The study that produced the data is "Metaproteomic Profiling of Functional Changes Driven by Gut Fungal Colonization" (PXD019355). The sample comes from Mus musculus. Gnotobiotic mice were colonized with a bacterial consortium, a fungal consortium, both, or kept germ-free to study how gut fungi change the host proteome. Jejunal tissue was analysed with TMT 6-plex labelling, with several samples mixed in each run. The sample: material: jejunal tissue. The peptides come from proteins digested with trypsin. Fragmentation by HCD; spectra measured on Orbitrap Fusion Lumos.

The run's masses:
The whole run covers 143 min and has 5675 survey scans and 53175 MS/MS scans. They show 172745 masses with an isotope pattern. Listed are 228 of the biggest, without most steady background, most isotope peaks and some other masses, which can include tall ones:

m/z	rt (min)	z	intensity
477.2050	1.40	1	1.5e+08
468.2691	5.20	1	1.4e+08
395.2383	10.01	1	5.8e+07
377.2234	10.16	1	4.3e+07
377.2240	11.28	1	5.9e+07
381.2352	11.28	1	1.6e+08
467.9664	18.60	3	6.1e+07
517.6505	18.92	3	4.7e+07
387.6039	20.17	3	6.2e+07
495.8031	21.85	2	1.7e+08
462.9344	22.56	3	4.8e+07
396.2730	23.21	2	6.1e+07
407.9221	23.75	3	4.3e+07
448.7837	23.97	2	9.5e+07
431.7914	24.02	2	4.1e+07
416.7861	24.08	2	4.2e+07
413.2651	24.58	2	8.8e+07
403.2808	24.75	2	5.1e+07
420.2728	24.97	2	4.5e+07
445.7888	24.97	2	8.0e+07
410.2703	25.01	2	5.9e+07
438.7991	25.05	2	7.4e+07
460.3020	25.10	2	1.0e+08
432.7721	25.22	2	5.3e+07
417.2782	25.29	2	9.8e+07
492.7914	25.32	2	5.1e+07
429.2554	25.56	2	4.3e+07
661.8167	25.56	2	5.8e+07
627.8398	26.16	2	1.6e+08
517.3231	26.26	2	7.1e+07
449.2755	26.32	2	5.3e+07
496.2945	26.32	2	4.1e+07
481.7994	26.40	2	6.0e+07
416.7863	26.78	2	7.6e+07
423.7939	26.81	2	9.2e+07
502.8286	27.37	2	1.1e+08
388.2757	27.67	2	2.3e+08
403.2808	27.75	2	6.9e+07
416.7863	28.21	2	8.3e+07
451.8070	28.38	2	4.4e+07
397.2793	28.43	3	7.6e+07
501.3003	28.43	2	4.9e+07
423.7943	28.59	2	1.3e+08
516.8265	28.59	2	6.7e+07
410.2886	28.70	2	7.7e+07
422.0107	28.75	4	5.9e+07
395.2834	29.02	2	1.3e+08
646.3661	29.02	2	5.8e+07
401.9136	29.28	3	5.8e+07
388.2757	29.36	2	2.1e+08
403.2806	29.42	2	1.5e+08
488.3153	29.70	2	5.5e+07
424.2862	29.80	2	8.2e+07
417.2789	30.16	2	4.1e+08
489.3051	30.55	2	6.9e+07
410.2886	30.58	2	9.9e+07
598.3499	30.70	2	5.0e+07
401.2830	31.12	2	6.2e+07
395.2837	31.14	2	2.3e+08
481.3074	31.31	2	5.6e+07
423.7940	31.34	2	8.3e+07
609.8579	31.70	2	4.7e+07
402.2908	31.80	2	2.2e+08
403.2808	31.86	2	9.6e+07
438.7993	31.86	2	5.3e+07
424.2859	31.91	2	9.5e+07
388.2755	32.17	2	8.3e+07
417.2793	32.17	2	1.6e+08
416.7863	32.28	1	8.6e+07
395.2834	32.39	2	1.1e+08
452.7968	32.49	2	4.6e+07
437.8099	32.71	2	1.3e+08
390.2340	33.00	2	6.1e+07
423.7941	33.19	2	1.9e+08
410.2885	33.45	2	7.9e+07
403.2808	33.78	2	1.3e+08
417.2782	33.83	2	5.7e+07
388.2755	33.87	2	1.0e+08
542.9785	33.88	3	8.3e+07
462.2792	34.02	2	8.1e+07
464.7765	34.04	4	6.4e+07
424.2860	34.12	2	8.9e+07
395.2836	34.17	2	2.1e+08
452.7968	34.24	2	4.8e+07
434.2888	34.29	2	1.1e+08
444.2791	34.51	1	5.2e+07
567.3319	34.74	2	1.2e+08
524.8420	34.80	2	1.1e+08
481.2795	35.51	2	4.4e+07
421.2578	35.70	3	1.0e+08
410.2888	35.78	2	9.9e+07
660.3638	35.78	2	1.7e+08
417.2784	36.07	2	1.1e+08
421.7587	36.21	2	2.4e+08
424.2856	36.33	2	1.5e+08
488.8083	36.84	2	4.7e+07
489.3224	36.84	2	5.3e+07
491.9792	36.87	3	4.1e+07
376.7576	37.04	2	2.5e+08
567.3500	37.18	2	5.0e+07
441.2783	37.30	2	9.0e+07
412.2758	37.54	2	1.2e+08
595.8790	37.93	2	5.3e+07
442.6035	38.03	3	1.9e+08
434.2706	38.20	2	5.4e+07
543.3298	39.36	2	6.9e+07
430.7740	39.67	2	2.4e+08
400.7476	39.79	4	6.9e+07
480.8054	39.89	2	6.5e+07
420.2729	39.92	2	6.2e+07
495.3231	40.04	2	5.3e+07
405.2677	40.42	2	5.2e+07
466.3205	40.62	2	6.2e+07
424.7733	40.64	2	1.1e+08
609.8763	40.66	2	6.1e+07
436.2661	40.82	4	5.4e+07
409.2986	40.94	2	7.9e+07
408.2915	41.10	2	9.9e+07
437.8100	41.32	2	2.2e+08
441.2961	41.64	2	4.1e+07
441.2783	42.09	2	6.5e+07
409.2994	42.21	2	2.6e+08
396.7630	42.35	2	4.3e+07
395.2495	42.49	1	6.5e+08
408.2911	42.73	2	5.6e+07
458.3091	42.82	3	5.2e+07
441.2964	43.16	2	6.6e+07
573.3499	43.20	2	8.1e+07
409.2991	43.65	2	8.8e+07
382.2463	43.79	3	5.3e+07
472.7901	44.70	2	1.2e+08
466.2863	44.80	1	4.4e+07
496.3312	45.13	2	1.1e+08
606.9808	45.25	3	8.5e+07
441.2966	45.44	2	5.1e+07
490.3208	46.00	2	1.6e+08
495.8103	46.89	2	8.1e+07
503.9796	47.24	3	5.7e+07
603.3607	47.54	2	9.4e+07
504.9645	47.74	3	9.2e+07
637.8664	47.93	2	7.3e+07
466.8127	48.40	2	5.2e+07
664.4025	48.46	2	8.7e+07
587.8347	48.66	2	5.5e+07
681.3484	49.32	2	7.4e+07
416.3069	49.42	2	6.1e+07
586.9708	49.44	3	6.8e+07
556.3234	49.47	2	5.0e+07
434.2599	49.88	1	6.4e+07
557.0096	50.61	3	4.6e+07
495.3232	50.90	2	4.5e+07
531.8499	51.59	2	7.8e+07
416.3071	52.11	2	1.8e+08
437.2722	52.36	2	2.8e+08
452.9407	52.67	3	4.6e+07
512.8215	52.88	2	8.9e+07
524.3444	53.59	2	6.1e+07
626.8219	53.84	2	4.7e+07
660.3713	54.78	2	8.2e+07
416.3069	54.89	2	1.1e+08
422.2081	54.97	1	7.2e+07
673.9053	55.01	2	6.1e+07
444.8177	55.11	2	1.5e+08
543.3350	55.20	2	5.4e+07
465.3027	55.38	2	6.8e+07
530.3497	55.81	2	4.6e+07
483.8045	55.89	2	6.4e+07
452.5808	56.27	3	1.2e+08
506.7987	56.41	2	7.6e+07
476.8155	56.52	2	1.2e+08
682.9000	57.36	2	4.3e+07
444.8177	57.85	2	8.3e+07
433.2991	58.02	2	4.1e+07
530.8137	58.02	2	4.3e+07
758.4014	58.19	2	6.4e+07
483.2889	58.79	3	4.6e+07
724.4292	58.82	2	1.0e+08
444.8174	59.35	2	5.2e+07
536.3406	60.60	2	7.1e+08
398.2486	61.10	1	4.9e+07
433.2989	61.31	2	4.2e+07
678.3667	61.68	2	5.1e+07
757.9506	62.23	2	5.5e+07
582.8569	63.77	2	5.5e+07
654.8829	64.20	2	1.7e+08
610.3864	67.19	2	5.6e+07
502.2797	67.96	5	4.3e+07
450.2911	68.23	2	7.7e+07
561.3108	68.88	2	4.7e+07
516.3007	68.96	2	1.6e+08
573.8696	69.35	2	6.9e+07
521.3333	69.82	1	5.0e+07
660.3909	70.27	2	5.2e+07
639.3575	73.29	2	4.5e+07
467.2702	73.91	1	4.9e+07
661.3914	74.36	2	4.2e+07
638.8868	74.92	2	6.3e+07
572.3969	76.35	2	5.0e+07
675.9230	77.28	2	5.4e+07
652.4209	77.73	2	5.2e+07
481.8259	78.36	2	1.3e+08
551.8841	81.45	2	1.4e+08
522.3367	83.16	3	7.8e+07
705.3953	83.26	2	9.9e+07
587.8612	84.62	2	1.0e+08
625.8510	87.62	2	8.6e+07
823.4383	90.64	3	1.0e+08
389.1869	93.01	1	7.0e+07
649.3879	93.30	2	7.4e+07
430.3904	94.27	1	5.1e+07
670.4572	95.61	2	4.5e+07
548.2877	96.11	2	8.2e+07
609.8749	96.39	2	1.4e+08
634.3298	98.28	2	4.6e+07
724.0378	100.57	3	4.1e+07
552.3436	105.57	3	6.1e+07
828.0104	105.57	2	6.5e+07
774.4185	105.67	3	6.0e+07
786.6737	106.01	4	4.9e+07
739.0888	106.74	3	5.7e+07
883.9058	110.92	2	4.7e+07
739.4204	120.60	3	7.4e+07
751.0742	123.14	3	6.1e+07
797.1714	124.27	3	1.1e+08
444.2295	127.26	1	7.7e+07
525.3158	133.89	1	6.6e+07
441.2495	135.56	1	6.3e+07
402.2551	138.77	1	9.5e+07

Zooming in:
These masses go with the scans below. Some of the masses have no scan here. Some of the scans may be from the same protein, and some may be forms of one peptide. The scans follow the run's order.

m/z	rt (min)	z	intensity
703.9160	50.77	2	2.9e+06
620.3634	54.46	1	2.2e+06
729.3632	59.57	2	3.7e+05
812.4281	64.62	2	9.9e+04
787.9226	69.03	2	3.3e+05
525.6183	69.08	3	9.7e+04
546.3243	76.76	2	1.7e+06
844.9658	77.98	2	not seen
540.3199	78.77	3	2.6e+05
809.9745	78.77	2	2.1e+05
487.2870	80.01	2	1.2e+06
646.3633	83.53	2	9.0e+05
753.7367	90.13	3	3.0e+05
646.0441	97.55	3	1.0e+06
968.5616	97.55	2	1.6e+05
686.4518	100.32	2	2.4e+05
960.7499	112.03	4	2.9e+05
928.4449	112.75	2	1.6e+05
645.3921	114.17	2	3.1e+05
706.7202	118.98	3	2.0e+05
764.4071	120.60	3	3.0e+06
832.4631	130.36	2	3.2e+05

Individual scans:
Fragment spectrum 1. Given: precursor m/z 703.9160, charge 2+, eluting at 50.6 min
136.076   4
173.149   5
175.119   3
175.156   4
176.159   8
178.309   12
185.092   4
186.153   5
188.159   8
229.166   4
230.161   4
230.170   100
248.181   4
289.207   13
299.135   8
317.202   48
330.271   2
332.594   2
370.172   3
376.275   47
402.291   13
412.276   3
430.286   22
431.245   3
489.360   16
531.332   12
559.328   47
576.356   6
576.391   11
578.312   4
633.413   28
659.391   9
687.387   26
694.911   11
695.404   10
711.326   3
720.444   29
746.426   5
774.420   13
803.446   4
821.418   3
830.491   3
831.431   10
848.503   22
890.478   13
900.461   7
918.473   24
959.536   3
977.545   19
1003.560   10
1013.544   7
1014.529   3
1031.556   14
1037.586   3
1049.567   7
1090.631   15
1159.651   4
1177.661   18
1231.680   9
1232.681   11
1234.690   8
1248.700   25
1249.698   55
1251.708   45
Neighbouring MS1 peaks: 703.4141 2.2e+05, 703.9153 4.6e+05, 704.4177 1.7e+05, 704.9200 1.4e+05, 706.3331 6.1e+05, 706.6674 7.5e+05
Best match: [+229.1629]-SLEQSGSLK[+229.1629]
Posterior probability: 99%
Protein: Lambda-crystallin homolog (Cryl1, Q99KP3)
Identified fragments:
376.28 → y1
489.36 → y2
576.39 → y3
633.41 → y4
720.44 → y5
848.50 → y6
977.55 → y7
1090.63 → y8
317.20 → b1
430.29 → b2
559.33 → b3
687.39 → b4
774.42 → b5
918.47 → b7
1031.56 → b8
830.49 → y6-H2O
959.54 → y7-H2O
412.28 → b2-H2O
900.46 → b7-H2O
1013.54 → b8-H2O
1014.53 → b8-NH3
289.21 → a1
402.29 → a2
531.33 → a3
659.39 → a4
746.43 → a5
890.48 → a7
1003.56 → a8
694.91 → precursor-H2O 2+
695.40 → precursor-NH3 2+
230.17 → tag ion

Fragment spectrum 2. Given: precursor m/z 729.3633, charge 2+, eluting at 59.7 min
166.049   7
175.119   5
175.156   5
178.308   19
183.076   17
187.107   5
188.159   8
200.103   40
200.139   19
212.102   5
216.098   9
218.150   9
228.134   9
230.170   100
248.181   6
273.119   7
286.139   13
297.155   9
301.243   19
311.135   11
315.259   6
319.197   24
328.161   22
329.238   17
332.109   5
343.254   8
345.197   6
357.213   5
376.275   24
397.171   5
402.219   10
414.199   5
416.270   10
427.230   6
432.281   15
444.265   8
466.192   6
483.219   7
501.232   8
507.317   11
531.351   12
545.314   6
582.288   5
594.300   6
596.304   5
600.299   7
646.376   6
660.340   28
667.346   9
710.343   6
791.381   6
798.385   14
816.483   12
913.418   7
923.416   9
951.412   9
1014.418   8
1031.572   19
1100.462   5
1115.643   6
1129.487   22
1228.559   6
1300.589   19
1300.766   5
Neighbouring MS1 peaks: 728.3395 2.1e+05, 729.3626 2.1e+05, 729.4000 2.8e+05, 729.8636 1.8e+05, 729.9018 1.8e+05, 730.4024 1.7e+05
Best match: [+229.1629]-VSEDMC[+57.0215]MK[+229.1629]
Posterior probability: 99%
Protein: Lambda-crystallin homolog (Cryl1, Q99KP3)
Identified fragments:
376.28 → y1
507.32 → y2
667.35 → y3
798.39 → y4
913.42 → y5
1129.49 → y7
329.24 → b1
416.27 → b2
545.31 → b3
660.34 → b4
791.38 → b5
951.41 → b6
301.24 → a1
923.42 → a6
332.11 → int(SED)
230.17 → tag ion

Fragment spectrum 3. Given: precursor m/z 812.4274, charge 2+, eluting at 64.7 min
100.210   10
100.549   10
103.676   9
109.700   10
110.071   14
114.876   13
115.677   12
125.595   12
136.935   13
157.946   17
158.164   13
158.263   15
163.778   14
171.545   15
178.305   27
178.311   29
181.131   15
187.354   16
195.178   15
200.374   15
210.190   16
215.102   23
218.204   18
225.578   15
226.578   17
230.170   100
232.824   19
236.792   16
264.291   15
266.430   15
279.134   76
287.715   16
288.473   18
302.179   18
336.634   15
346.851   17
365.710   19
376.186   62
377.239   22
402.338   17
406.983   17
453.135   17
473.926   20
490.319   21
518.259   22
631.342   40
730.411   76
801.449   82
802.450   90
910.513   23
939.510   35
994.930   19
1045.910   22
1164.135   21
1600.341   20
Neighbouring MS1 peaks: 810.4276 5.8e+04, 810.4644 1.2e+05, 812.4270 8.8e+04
Best match: [+229.1629]-QC[+57.0215]IVAHPVNPPY
Posterior probability: 98%
Protein: Lambda-crystallin homolog (Cryl1, Q99KP3)
Identified fragments:
279.13 → y2
376.19 → y3
518.26 → b2
631.34 → b3
730.41 → b4
801.45 → b5
110.07 → Imm-H
230.17 → tag ion

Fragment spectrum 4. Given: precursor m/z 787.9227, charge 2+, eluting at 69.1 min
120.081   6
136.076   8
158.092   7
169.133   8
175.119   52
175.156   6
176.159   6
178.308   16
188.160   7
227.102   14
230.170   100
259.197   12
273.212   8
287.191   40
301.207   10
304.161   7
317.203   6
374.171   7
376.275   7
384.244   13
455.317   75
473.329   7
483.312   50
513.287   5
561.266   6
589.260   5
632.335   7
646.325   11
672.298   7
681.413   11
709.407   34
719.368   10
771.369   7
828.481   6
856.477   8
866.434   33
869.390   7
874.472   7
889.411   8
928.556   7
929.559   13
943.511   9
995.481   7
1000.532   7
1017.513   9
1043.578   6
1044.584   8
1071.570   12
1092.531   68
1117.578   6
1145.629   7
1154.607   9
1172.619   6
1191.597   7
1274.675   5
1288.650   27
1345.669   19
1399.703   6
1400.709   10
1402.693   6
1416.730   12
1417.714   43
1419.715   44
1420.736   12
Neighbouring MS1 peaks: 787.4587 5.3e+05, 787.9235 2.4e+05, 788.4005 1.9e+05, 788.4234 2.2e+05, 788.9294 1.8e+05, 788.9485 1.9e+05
Best match: [+229.1629]-GPVPEFSGATVER
Posterior probability: 99%
Protein: Lambda-crystallin homolog (Cryl1, Q99KP3)
Identified fragments:
175.12 → y1
304.16 → y2
632.34 → y6
719.37 → y7
866.43 → y8
995.48 → y9
1092.53 → y10
1191.60 → y11
1288.65 → y12
287.19 → b1
384.24 → b2
483.31 → b3
709.41 → b5
856.48 → b6
943.51 → b7
1000.53 → b8
1071.57 → b9
1172.62 → b10
158.09 → y1-NH3
1154.61 → b10-H2O
259.20 → a1
455.32 → a3
681.41 → a5
828.48 → a6
1043.58 → a9
227.10 → int(PE)
374.17 → int(PEF)
589.26 → int(PEFSGA)
120.08 → Imm-F
230.17 → tag ion
1044.58 → a9 isotope

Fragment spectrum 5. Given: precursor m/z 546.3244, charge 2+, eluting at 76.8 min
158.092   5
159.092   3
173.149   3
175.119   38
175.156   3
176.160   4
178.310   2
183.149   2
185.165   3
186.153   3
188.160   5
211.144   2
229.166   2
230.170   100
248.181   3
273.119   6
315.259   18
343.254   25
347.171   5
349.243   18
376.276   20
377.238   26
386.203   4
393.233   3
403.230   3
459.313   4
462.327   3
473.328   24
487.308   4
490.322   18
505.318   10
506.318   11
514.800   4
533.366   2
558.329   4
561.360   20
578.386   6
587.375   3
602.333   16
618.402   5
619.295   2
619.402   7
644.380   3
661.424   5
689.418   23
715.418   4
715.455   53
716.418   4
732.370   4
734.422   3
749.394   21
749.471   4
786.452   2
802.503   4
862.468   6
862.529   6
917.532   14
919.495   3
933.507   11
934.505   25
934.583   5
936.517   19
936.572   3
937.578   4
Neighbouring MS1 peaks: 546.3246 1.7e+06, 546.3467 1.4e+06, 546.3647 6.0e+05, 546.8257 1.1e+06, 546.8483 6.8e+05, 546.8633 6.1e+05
Best match: [+229.1629]-IFAQLDR
Posterior probability: 99%
Protein: Lambda-crystallin homolog (Cryl1, Q99KP3)
Identified fragments:
175.12 → y1
403.23 → y3
749.39 → y6
343.25 → b1
490.32 → b2
561.36 → b3
689.42 → b4
802.50 → b5
917.53 → b6
158.09 → y1-NH3
273.12 → y2-NH3
386.20 → y3-NH3
732.37 → y6-NH3
315.26 → a1
462.33 → a2
533.37 → a3
661.42 → a4
347.17 → int(FAQ)
230.17 → tag ion

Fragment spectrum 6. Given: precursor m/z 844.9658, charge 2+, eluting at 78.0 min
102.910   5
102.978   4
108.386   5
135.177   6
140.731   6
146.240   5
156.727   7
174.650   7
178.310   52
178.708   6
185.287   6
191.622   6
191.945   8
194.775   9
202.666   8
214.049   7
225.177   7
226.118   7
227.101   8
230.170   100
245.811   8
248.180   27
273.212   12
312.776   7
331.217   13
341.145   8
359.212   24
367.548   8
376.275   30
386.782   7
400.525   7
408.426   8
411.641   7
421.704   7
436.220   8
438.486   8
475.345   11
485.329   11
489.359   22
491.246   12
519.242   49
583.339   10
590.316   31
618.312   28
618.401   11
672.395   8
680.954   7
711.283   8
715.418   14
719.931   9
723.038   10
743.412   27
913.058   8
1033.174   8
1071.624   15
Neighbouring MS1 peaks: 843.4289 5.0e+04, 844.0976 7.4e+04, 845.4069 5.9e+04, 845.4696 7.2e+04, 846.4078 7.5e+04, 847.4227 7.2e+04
Best match: [+229.1629]-EC[+57.0215]VPENLELK[+229.1629]
Posterior probability: 99%
Protein: Lambda-crystallin homolog (Cryl1, Q99KP3)
Identified fragments:
376.28 → y1
489.36 → y2
618.40 → y3
1071.62 → y7
359.21 → b1
519.24 → b2
618.31 → b3
331.22 → a1
491.25 → a2
590.32 → a3
341.15 → int(PEN)
230.17 → tag ion

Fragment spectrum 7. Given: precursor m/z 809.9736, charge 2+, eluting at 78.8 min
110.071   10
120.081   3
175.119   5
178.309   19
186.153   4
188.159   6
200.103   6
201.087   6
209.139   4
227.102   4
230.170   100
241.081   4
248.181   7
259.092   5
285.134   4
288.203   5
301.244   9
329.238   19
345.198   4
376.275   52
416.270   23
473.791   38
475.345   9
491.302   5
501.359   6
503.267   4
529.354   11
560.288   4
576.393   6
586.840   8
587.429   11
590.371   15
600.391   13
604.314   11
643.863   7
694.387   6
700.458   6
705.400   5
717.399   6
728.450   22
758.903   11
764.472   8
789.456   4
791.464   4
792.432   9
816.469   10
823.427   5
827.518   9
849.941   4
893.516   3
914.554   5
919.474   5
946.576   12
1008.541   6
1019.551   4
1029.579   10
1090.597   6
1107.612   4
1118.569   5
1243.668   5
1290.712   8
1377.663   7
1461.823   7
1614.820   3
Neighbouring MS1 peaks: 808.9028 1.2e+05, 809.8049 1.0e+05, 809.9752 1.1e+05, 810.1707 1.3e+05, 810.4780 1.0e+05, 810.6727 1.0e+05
Best match: [+229.1629]-VSLAQVSDVDK[+229.1629]
Posterior probability: 99%
Protein: Cytosolic 10-formyltetrahydrofolate dehydrogenase (Aldh1l1, Q8R0Y6)
Identified fragments:
376.28 → y1
491.30 → y2
590.37 → y3
705.40 → y4
792.43 → y5
1019.55 → y7
1090.60 → y8
1290.71 → y10
329.24 → b1
416.27 → b2
529.35 → b3
600.39 → b4
728.45 → b5
827.52 → b6
914.55 → b7
1029.58 → b8
1243.67 → b10
301.24 → a1
501.36 → a3
700.46 → a5
230.17 → tag ion

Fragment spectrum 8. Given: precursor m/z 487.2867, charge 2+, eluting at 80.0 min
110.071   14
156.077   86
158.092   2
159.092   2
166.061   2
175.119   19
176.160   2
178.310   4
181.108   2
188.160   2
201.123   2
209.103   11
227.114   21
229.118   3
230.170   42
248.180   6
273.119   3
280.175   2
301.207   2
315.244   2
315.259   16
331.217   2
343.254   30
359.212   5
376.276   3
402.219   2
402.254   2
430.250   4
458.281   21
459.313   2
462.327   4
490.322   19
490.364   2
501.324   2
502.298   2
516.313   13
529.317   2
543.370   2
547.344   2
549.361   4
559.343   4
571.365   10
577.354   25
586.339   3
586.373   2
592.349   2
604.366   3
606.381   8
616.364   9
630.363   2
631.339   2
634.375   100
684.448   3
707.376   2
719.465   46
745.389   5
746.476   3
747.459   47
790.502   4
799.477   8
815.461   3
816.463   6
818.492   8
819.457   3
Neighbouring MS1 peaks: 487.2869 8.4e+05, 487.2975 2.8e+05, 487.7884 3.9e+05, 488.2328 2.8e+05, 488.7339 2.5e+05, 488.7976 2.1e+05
Best match: [+229.1629]-LFSGLAH
Posterior probability: 98%
Protein: Lambda-crystallin homolog (Cryl1, Q99KP3)
Identified fragments:
156.08 → y1
227.11 → y2
343.25 → b1
490.32 → b2
577.35 → b3
634.38 → b4
747.46 → b5
818.49 → b6
209.10 → y2-H2O
559.34 → b3-H2O
616.36 → b4-H2O
315.26 → a1
462.33 → a2
549.36 → a3
606.38 → a4
719.47 → a5
790.50 → a6
110.07 → Imm-H
230.17 → tag ion

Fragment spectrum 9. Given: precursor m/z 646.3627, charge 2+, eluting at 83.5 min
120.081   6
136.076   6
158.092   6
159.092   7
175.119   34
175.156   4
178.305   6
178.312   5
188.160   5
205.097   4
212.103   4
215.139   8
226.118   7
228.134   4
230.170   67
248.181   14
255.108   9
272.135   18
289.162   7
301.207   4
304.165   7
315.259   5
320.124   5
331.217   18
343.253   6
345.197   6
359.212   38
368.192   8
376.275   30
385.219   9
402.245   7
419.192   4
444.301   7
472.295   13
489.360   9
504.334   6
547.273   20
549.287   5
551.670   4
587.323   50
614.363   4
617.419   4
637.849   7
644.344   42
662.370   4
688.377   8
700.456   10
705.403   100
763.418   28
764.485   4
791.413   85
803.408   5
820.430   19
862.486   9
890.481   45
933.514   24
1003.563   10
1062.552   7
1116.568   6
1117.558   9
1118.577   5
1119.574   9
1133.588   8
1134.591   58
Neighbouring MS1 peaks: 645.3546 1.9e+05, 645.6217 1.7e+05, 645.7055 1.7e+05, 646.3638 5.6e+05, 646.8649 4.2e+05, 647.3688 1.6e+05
Best match: [+229.1629]-EIDGFVLNR
Posterior probability: 99%
Protein: Lambda-crystallin homolog (Cryl1, Q99KP3)
Identified fragments:
175.12 → y1
289.16 → y2
402.25 → y3
705.40 → y6
820.43 → y7
933.51 → y8
359.21 → b1
472.30 → b2
587.32 → b3
644.34 → b4
791.41 → b5
890.48 → b6
1003.56 → b7
158.09 → y1-NH3
272.14 → y2-NH3
385.22 → y3-NH3
688.38 → y6-NH3
803.41 → y7-NH3
331.22 → a1
444.30 → a2
763.42 → a5
862.49 → a6
637.85 → precursor-NH3 2+
205.10 → int(GF)
228.13 → int(LN)
304.17 → int(GFV)
320.12 → int(DGF)
419.19 → int(DGFV)
120.08 → Imm-F
230.17 → tag ion

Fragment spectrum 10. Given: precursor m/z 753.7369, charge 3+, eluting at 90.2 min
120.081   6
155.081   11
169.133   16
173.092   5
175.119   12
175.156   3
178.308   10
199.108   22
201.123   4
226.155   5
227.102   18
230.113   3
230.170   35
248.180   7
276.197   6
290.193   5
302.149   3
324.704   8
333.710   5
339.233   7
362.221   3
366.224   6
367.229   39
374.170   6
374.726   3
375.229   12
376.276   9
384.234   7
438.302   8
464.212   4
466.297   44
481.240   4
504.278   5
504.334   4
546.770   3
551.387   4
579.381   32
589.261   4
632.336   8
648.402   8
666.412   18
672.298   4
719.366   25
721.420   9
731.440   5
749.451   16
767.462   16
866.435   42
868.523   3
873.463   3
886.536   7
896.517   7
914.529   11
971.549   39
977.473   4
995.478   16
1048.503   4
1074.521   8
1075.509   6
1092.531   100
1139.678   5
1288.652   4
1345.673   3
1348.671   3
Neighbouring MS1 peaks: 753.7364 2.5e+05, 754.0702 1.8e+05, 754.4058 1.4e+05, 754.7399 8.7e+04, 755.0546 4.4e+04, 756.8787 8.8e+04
Compared with scan 4, the neutral mass is about 684.36 Da heavier. The peaks in common include that scan's y1, y6, y7, y8, y9, y10 and y12. Shifted by that mass: that scan's b1 to 971.55 (b7 here).
Best match: [+229.1629]-HVLSTFGPVPEFSGATVER
Posterior probability: 99%
Protein: Lambda-crystallin homolog (Cryl1, Q99KP3)
Identified fragments:
175.12 → y1
504.28 → y4
632.34 → y6
719.37 → y7
866.44 → y8
995.48 → y9
1092.53 → y10
546.77 → y10 2+
1288.65 → y12
1345.67 → y13
367.23 → b1
466.30 → b2
579.38 → b3
290.19 → b3 2+
666.41 → b4
333.71 → b4 2+
767.46 → b5
384.23 → b5 2+
914.53 → b6
971.55 → b7
977.47 → y9-H2O
1074.52 → y10-H2O
1075.51 → y10-NH3
648.40 → b4-H2O
324.70 → b4-H2O 2+
749.45 → b5-H2O
375.23 → b5-H2O 2+
896.52 → b6-H2O
339.23 → a1
438.30 → a2
551.39 → a3
886.54 → a6
155.08 → int(GP)
173.09 → int(AT)
199.11 → int(PE-CO)
201.12 → int(LS)
227.10 → int(PE)
230.11 → int(GAT)
302.15 → int(FGP)
374.17 → int(PEF)
589.26 → int(PEFSGA)
120.08 → Imm-F
230.17 → tag ion

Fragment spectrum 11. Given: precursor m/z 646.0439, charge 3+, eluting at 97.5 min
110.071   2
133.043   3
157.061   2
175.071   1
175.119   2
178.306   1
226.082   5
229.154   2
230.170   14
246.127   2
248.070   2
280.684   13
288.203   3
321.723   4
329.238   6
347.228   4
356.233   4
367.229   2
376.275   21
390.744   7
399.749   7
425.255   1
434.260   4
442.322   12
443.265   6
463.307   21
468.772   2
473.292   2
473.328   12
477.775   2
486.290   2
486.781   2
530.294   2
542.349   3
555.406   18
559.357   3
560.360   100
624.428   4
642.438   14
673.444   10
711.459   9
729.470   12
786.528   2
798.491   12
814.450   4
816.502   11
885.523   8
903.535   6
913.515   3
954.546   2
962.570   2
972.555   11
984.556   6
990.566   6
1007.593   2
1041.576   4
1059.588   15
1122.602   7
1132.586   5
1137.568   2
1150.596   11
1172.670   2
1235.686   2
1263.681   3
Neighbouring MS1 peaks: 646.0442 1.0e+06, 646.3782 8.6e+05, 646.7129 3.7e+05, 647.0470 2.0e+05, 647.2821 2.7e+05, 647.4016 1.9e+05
Best match: [+229.1629]-VILSSSSSC[+57.0215]LLPSK[+229.1629]
Posterior probability: 99%
Protein: Lambda-crystallin homolog (Cryl1, Q99KP3)
Identified fragments:
376.28 → y1
463.31 → y2
560.36 → y3
280.68 → y3 2+
673.44 → y4
786.53 → y5
329.24 → b1
442.32 → b2
555.41 → b3
642.44 → b4
729.47 → b5
816.50 → b6
903.54 → b7
990.57 → b8
1150.60 → b9
1263.68 → b10
542.35 → y3-H2O
624.43 → b4-H2O
711.46 → b5-H2O
798.49 → b6-H2O
885.52 → b7-H2O
972.56 → b8-H2O
1132.59 → b9-H2O
962.57 → a8
1122.60 → a9
1235.69 → a10
157.06 → int(SS-H2O)
175.07 → int(SS)
248.07 → int(SC[+57.0215])
133.04 → Imm-C(cam)
230.17 → tag ion

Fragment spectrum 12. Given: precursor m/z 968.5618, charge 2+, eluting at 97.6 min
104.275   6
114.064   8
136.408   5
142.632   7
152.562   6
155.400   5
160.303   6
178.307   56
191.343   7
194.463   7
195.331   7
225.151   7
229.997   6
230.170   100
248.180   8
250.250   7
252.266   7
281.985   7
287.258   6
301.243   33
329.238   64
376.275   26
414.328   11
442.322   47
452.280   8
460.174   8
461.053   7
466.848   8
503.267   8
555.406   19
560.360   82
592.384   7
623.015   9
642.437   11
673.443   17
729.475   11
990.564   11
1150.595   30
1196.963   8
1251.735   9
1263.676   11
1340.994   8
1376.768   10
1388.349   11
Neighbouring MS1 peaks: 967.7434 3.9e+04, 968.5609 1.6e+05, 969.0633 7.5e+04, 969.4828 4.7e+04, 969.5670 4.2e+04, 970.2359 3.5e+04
The same neutral mass as scan 11, in a different charge state and at about the same time. Shared peaks include scan 11's b4, b5, b8, b9, b10, y1, y3 and y4.
Best match: [+229.1629]-VILSSSSSC[+57.0215]LLPSK[+229.1629]
Posterior probability: 99%
Protein: Lambda-crystallin homolog (Cryl1, Q99KP3)
Identified fragments:
376.28 → y1
560.36 → y3
673.44 → y4
329.24 → b1
442.32 → b2
555.41 → b3
642.44 → b4
729.48 → b5
990.56 → b8
1150.60 → b9
1263.68 → b10
1376.77 → b11
301.24 → a1
414.33 → a2
230.17 → tag ion

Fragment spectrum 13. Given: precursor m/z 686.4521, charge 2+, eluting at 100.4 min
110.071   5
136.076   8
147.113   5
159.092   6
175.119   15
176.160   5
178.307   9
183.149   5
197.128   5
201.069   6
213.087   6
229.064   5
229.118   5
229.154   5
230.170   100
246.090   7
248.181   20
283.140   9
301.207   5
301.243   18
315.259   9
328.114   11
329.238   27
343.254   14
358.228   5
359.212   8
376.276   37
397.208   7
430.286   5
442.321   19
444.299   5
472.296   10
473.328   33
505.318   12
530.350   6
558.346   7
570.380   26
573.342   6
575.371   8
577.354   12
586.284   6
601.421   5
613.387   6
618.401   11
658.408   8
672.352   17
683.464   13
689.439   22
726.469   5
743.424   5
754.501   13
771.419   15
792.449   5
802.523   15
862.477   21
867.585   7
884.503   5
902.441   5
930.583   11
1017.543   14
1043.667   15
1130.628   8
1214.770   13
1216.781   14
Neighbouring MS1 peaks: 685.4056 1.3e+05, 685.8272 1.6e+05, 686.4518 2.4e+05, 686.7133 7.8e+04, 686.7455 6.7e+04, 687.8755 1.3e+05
Best match: [+229.1629]-VLQLALEK[+229.1629]
Posterior probability: 99%
Protein: Antiviral innate immune response receptor RIG-I (Rigi, Q6Q899)
Identified fragments:
376.28 → y1
505.32 → y2
618.40 → y3
689.44 → y4
802.52 → y5
930.58 → y6
1043.67 → y7
329.24 → b1
442.32 → b2
570.38 → b3
683.46 → b4
754.50 → b5
867.59 → b6
301.24 → a1
230.17 → tag ion

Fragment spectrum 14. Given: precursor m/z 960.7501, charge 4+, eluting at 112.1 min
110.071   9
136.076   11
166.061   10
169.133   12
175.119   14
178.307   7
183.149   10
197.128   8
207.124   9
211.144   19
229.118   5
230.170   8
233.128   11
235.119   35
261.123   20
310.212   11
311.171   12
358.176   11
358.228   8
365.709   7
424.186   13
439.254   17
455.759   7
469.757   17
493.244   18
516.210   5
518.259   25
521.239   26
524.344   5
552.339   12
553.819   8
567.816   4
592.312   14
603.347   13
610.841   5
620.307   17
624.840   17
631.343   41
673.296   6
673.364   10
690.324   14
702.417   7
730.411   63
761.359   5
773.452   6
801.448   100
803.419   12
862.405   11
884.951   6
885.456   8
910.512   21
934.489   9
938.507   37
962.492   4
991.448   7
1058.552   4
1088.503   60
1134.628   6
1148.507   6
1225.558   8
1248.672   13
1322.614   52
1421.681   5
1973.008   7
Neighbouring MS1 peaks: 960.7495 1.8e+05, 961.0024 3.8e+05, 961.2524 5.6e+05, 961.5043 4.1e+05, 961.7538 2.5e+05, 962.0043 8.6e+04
Compared with scan 3, this peptide measures about 2216.13 Da heavier. Recurring here: scan 3's b2, b3, b4 and b5.
Best match: [+229.1629]-QC[+57.0215]IVAHPVNPPYYVPLVELVPHPETAPATMDR
Posterior probability: 99%
Protein: Lambda-crystallin homolog (Cryl1, Q99KP3)
Identified fragments:
175.12 → y1
690.32 → y6
761.36 → y7
862.41 → y8
991.45 → y9
1088.50 → y10
1225.56 → y11
1322.61 → y12
1421.68 → y13
1973.01 → y18
358.23 → b1
518.26 → b2
631.34 → b3
730.41 → b4
801.45 → b5
938.51 → b6
469.76 → b6 2+
1134.63 → b8
567.82 → b8 2+
1248.67 → b9
624.84 → b9 2+
673.36 → b10 2+
803.42 → b12 2+
884.95 → b13 2+
934.49 → b14 2+
673.30 → y6-NH3
603.35 → a3
702.42 → a4
773.45 → a5
910.51 → a6
169.13 → int(PV-CO)
183.15 → int(PL-CO)
197.13 → int(PV)
207.12 → int(HP-CO)
211.14 → int(PL)
229.12 → int(VE)
233.13 → int(PY-CO)
235.12 → int(HP)
261.12 → int(PY)
310.21 → int(VPL)
311.17 → int(PVN)
358.18 → int(PPY)
424.19 → int(PYY)
439.25 → int(PLVE)
516.21 → int(PATMD)
521.24 → int(PPYY)
552.34 → int(PLVEL)
620.31 → int(PPYYV)
110.07 → Imm-H
136.08 → Imm-Y
230.17 → tag ion
885.46 → b13 2+ isotope

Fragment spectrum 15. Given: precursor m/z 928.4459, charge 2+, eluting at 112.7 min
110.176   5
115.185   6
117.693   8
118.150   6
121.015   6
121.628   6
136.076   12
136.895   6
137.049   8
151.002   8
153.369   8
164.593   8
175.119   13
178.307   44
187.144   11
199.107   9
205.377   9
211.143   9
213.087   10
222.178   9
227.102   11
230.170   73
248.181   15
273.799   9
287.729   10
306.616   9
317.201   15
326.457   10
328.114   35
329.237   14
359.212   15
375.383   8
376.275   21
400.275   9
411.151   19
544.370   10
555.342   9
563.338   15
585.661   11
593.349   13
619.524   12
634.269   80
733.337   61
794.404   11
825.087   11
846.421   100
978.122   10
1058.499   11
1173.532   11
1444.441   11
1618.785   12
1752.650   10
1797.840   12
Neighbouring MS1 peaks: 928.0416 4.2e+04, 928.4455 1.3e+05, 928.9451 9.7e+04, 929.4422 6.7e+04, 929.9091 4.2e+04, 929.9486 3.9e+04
Best match: [+229.1629]-EC[+57.0215]DVLPDDTVSTLY
Posterior probability: 70%
Other contenders: other, 30%
Protein: Cytosolic 10-formyltetrahydrofolate dehydrogenase (Aldh1l1, Q8R0Y6), if the peptide is right
Identified fragments:
359.21 → b1
634.27 → b3
733.34 → b4
846.42 → b5
1058.50 → b7
1173.53 → b8
328.11 → int(PDD)
136.08 → Imm-Y
230.17 → tag ion

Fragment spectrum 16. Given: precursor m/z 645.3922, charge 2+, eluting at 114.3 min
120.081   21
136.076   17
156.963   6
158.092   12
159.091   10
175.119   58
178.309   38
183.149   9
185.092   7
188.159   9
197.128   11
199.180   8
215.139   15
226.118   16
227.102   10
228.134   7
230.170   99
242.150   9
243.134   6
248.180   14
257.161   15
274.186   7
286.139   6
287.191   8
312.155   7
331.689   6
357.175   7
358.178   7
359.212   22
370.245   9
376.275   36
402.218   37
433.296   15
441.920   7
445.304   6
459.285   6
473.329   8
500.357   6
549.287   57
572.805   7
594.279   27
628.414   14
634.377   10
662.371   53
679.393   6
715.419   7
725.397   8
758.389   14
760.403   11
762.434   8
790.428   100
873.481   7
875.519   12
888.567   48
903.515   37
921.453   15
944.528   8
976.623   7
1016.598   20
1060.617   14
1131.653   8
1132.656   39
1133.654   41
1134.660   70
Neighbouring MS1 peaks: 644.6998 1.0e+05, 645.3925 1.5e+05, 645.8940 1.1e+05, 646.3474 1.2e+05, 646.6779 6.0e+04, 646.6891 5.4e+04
Best match: [+229.1629]-GDFIQLLVR
Posterior probability: 99%
Protein: Cytosolic 10-formyltetrahydrofolate dehydrogenase (Aldh1l1, Q8R0Y6)
Identified fragments:
175.12 → y1
274.19 → y2
500.36 → y4
628.41 → y5
888.57 → y7
287.19 → b1
402.22 → b2
549.29 → b3
662.37 → b4
790.43 → b5
903.52 → b6
1016.60 → b7
158.09 → y1-NH3
257.16 → y2-NH3
370.25 → y3-NH3
634.38 → a4
762.43 → a5
875.52 → a6
242.15 → int(IQ)
120.08 → Imm-F
230.17 → tag ion

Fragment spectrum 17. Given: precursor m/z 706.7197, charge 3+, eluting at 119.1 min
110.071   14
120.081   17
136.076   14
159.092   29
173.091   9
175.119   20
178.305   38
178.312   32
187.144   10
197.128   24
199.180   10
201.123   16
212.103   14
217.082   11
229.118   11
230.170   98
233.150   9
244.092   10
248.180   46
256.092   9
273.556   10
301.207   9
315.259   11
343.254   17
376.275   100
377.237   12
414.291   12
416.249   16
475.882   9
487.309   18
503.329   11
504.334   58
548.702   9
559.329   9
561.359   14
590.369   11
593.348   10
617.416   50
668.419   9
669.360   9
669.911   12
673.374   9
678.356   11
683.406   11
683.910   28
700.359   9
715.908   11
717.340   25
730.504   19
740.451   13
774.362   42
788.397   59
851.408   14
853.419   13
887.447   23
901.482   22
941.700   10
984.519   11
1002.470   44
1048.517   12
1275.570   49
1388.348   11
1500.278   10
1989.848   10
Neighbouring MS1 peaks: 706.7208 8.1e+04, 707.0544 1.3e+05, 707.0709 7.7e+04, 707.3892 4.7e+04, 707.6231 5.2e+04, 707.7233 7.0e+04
Best match: [+229.1629]-WADDGLDTGDLLLQK[+229.1629]
Posterior probability: 99%
Protein: Cytosolic 10-formyltetrahydrofolate dehydrogenase (Aldh1l1, Q8R0Y6)
Identified fragments:
376.28 → y1
504.33 → y2
617.42 → y3
730.50 → y4
416.25 → b1
717.34 → b4
774.36 → b5
887.45 → b6
1002.47 → b7
1275.57 → b10
487.31 → y2-NH3
159.09 → Imm-W
230.17 → tag ion

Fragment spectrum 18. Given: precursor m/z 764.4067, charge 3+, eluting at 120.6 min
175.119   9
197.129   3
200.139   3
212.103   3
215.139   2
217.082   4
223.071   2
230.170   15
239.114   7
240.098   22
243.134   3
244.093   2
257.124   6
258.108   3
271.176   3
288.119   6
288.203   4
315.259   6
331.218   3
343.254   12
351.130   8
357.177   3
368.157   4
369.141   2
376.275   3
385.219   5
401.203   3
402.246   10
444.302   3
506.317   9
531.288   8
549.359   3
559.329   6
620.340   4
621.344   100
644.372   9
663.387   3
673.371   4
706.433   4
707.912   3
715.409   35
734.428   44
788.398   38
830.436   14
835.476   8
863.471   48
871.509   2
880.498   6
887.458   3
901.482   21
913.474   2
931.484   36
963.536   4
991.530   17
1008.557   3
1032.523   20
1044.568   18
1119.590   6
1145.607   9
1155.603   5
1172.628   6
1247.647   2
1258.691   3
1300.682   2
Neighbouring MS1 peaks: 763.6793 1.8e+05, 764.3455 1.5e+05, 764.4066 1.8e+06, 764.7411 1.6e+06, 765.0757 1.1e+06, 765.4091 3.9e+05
Best match: [+229.1629]-LYDIEQQQITDALENIR
Posterior probability: 99%
Protein: Lambda-crystallin homolog (Cryl1, Q99KP3)
Identified fragments:
175.12 → y1
288.20 → y2
402.25 → y3
531.29 → y4
644.37 → y5
715.41 → y6
830.44 → y7
931.48 → y8
1044.57 → y9
1172.63 → y10
1300.68 → y11
343.25 → b1
506.32 → b2
621.34 → b3
734.43 → b4
863.47 → b5
991.53 → b6
1119.59 → b7
1247.65 → b8
271.18 → y2-NH3
385.22 → y3-NH3
913.47 → y8-H2O
1155.60 → y10-NH3
315.26 → a1
706.43 → a4
835.48 → a5
963.54 → a6
197.13 → int(IT-H2O)
215.14 → int(IT)
217.08 → int(TD)
240.10 → int(EQ-H2O)
243.13 → int(IE)
244.09 → int(EN)
257.12 → int(QQ)
258.11 → int(EQ)
288.12 → int(TDA)
357.18 → int(LEN)
401.20 → int(ITDA)
230.17 → tag ion

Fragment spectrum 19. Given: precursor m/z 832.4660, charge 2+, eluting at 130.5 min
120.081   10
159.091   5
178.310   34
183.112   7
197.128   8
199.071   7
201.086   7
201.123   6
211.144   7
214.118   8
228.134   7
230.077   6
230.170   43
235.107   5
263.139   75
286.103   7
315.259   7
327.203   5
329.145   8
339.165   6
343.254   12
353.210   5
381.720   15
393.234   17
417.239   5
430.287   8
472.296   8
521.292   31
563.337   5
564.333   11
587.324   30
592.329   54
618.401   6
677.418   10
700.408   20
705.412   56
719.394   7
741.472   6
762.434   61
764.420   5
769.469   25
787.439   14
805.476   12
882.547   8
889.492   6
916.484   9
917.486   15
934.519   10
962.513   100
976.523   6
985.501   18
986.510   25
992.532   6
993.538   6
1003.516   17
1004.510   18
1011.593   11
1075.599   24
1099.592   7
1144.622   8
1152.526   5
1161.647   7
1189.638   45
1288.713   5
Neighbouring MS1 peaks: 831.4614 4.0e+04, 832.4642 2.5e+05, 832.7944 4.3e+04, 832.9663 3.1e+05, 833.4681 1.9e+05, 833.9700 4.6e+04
Best match: [+229.1629]-YQALGAELNVLPF
Posterior probability: 99%
Protein: Cytosolic 10-formyltetrahydrofolate dehydrogenase (Aldh1l1, Q8R0Y6)
Identified fragments:
263.14 → y2
393.23 → b1
521.29 → b2
592.33 → b3
705.41 → b4
762.43 → b5
962.51 → b7
1075.60 → b8
1189.64 → b9
1288.71 → b10
564.33 → a3
677.42 → a4
934.52 → a7
1161.65 → a9
201.09 → int(AE)
211.14 → int(LP)
214.12 → int(NV)
228.13 → int(LN)
327.20 → int(LNV)
120.08 → Imm-F
230.17 → tag ion

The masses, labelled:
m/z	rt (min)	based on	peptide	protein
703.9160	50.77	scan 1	[+229.1629]-SLEQSGSLK[+229.1629]	Cryl1
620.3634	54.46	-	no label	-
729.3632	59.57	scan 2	[+229.1629]-VSEDMC[+57.0215]MK[+229.1629]	Cryl1
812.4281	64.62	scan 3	[+229.1629]-QC[+57.0215]IVAHPVNPPY	Cryl1
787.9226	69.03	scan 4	[+229.1629]-GPVPEFSGATVER	Cryl1
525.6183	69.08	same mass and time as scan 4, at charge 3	[+229.1629]-GPVPEFSGATVER	Cryl1
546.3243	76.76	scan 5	[+229.1629]-IFAQLDR	Cryl1
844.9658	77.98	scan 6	[+229.1629]-EC[+57.0215]VPENLELK[+229.1629]	Cryl1
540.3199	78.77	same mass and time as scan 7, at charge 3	[+229.1629]-VSLAQVSDVDK[+229.1629]	Aldh1l1
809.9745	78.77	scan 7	[+229.1629]-VSLAQVSDVDK[+229.1629]	Aldh1l1
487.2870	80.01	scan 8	[+229.1629]-LFSGLAH	Cryl1
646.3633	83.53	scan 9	[+229.1629]-EIDGFVLNR	Cryl1
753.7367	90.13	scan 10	[+229.1629]-HVLSTFGPVPEFSGATVER	Cryl1
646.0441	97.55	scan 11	[+229.1629]-VILSSSSSC[+57.0215]LLPSK[+229.1629]	Cryl1
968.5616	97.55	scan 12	[+229.1629]-VILSSSSSC[+57.0215]LLPSK[+229.1629]	Cryl1
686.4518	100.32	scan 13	[+229.1629]-VLQLALEK[+229.1629]	Rigi
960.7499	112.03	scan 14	[+229.1629]-QC[+57.0215]IVAHPVNPPYYVPLVELVPHPETAPATMDR	Cryl1
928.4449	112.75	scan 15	[+229.1629]-EC[+57.0215]DVLPDDTVSTLY (uncertain)	Aldh1l1, if the peptide is right
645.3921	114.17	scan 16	[+229.1629]-GDFIQLLVR	Aldh1l1
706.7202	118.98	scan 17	[+229.1629]-WADDGLDTGDLLLQK[+229.1629]	Aldh1l1
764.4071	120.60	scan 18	[+229.1629]-LYDIEQQQITDALENIR	Cryl1
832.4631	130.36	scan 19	[+229.1629]-YQALGAELNVLPF	Aldh1l1

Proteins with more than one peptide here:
- Scans 1, 2, 3, 4, 5, 6, 8, 9, 10, 11, 12, 14 and 18: 12 peptides of Lambda-crystallin homolog (Cryl1, Q99KP3). These scans cover residues 34-50, 55-63, 93-102, 105-111, 117-137, 140-171, 189-197 and 261-287 of its 319 residues.
- Scans 7, 16, 17 and 19: 4 peptides of Cytosolic 10-formyltetrahydrofolate dehydrogenase (Aldh1l1, Q8R0Y6). These scans cover residues 73-85, 136-150, 385-393 and 453-463 of its 902 residues. Scan 15 may belong here too.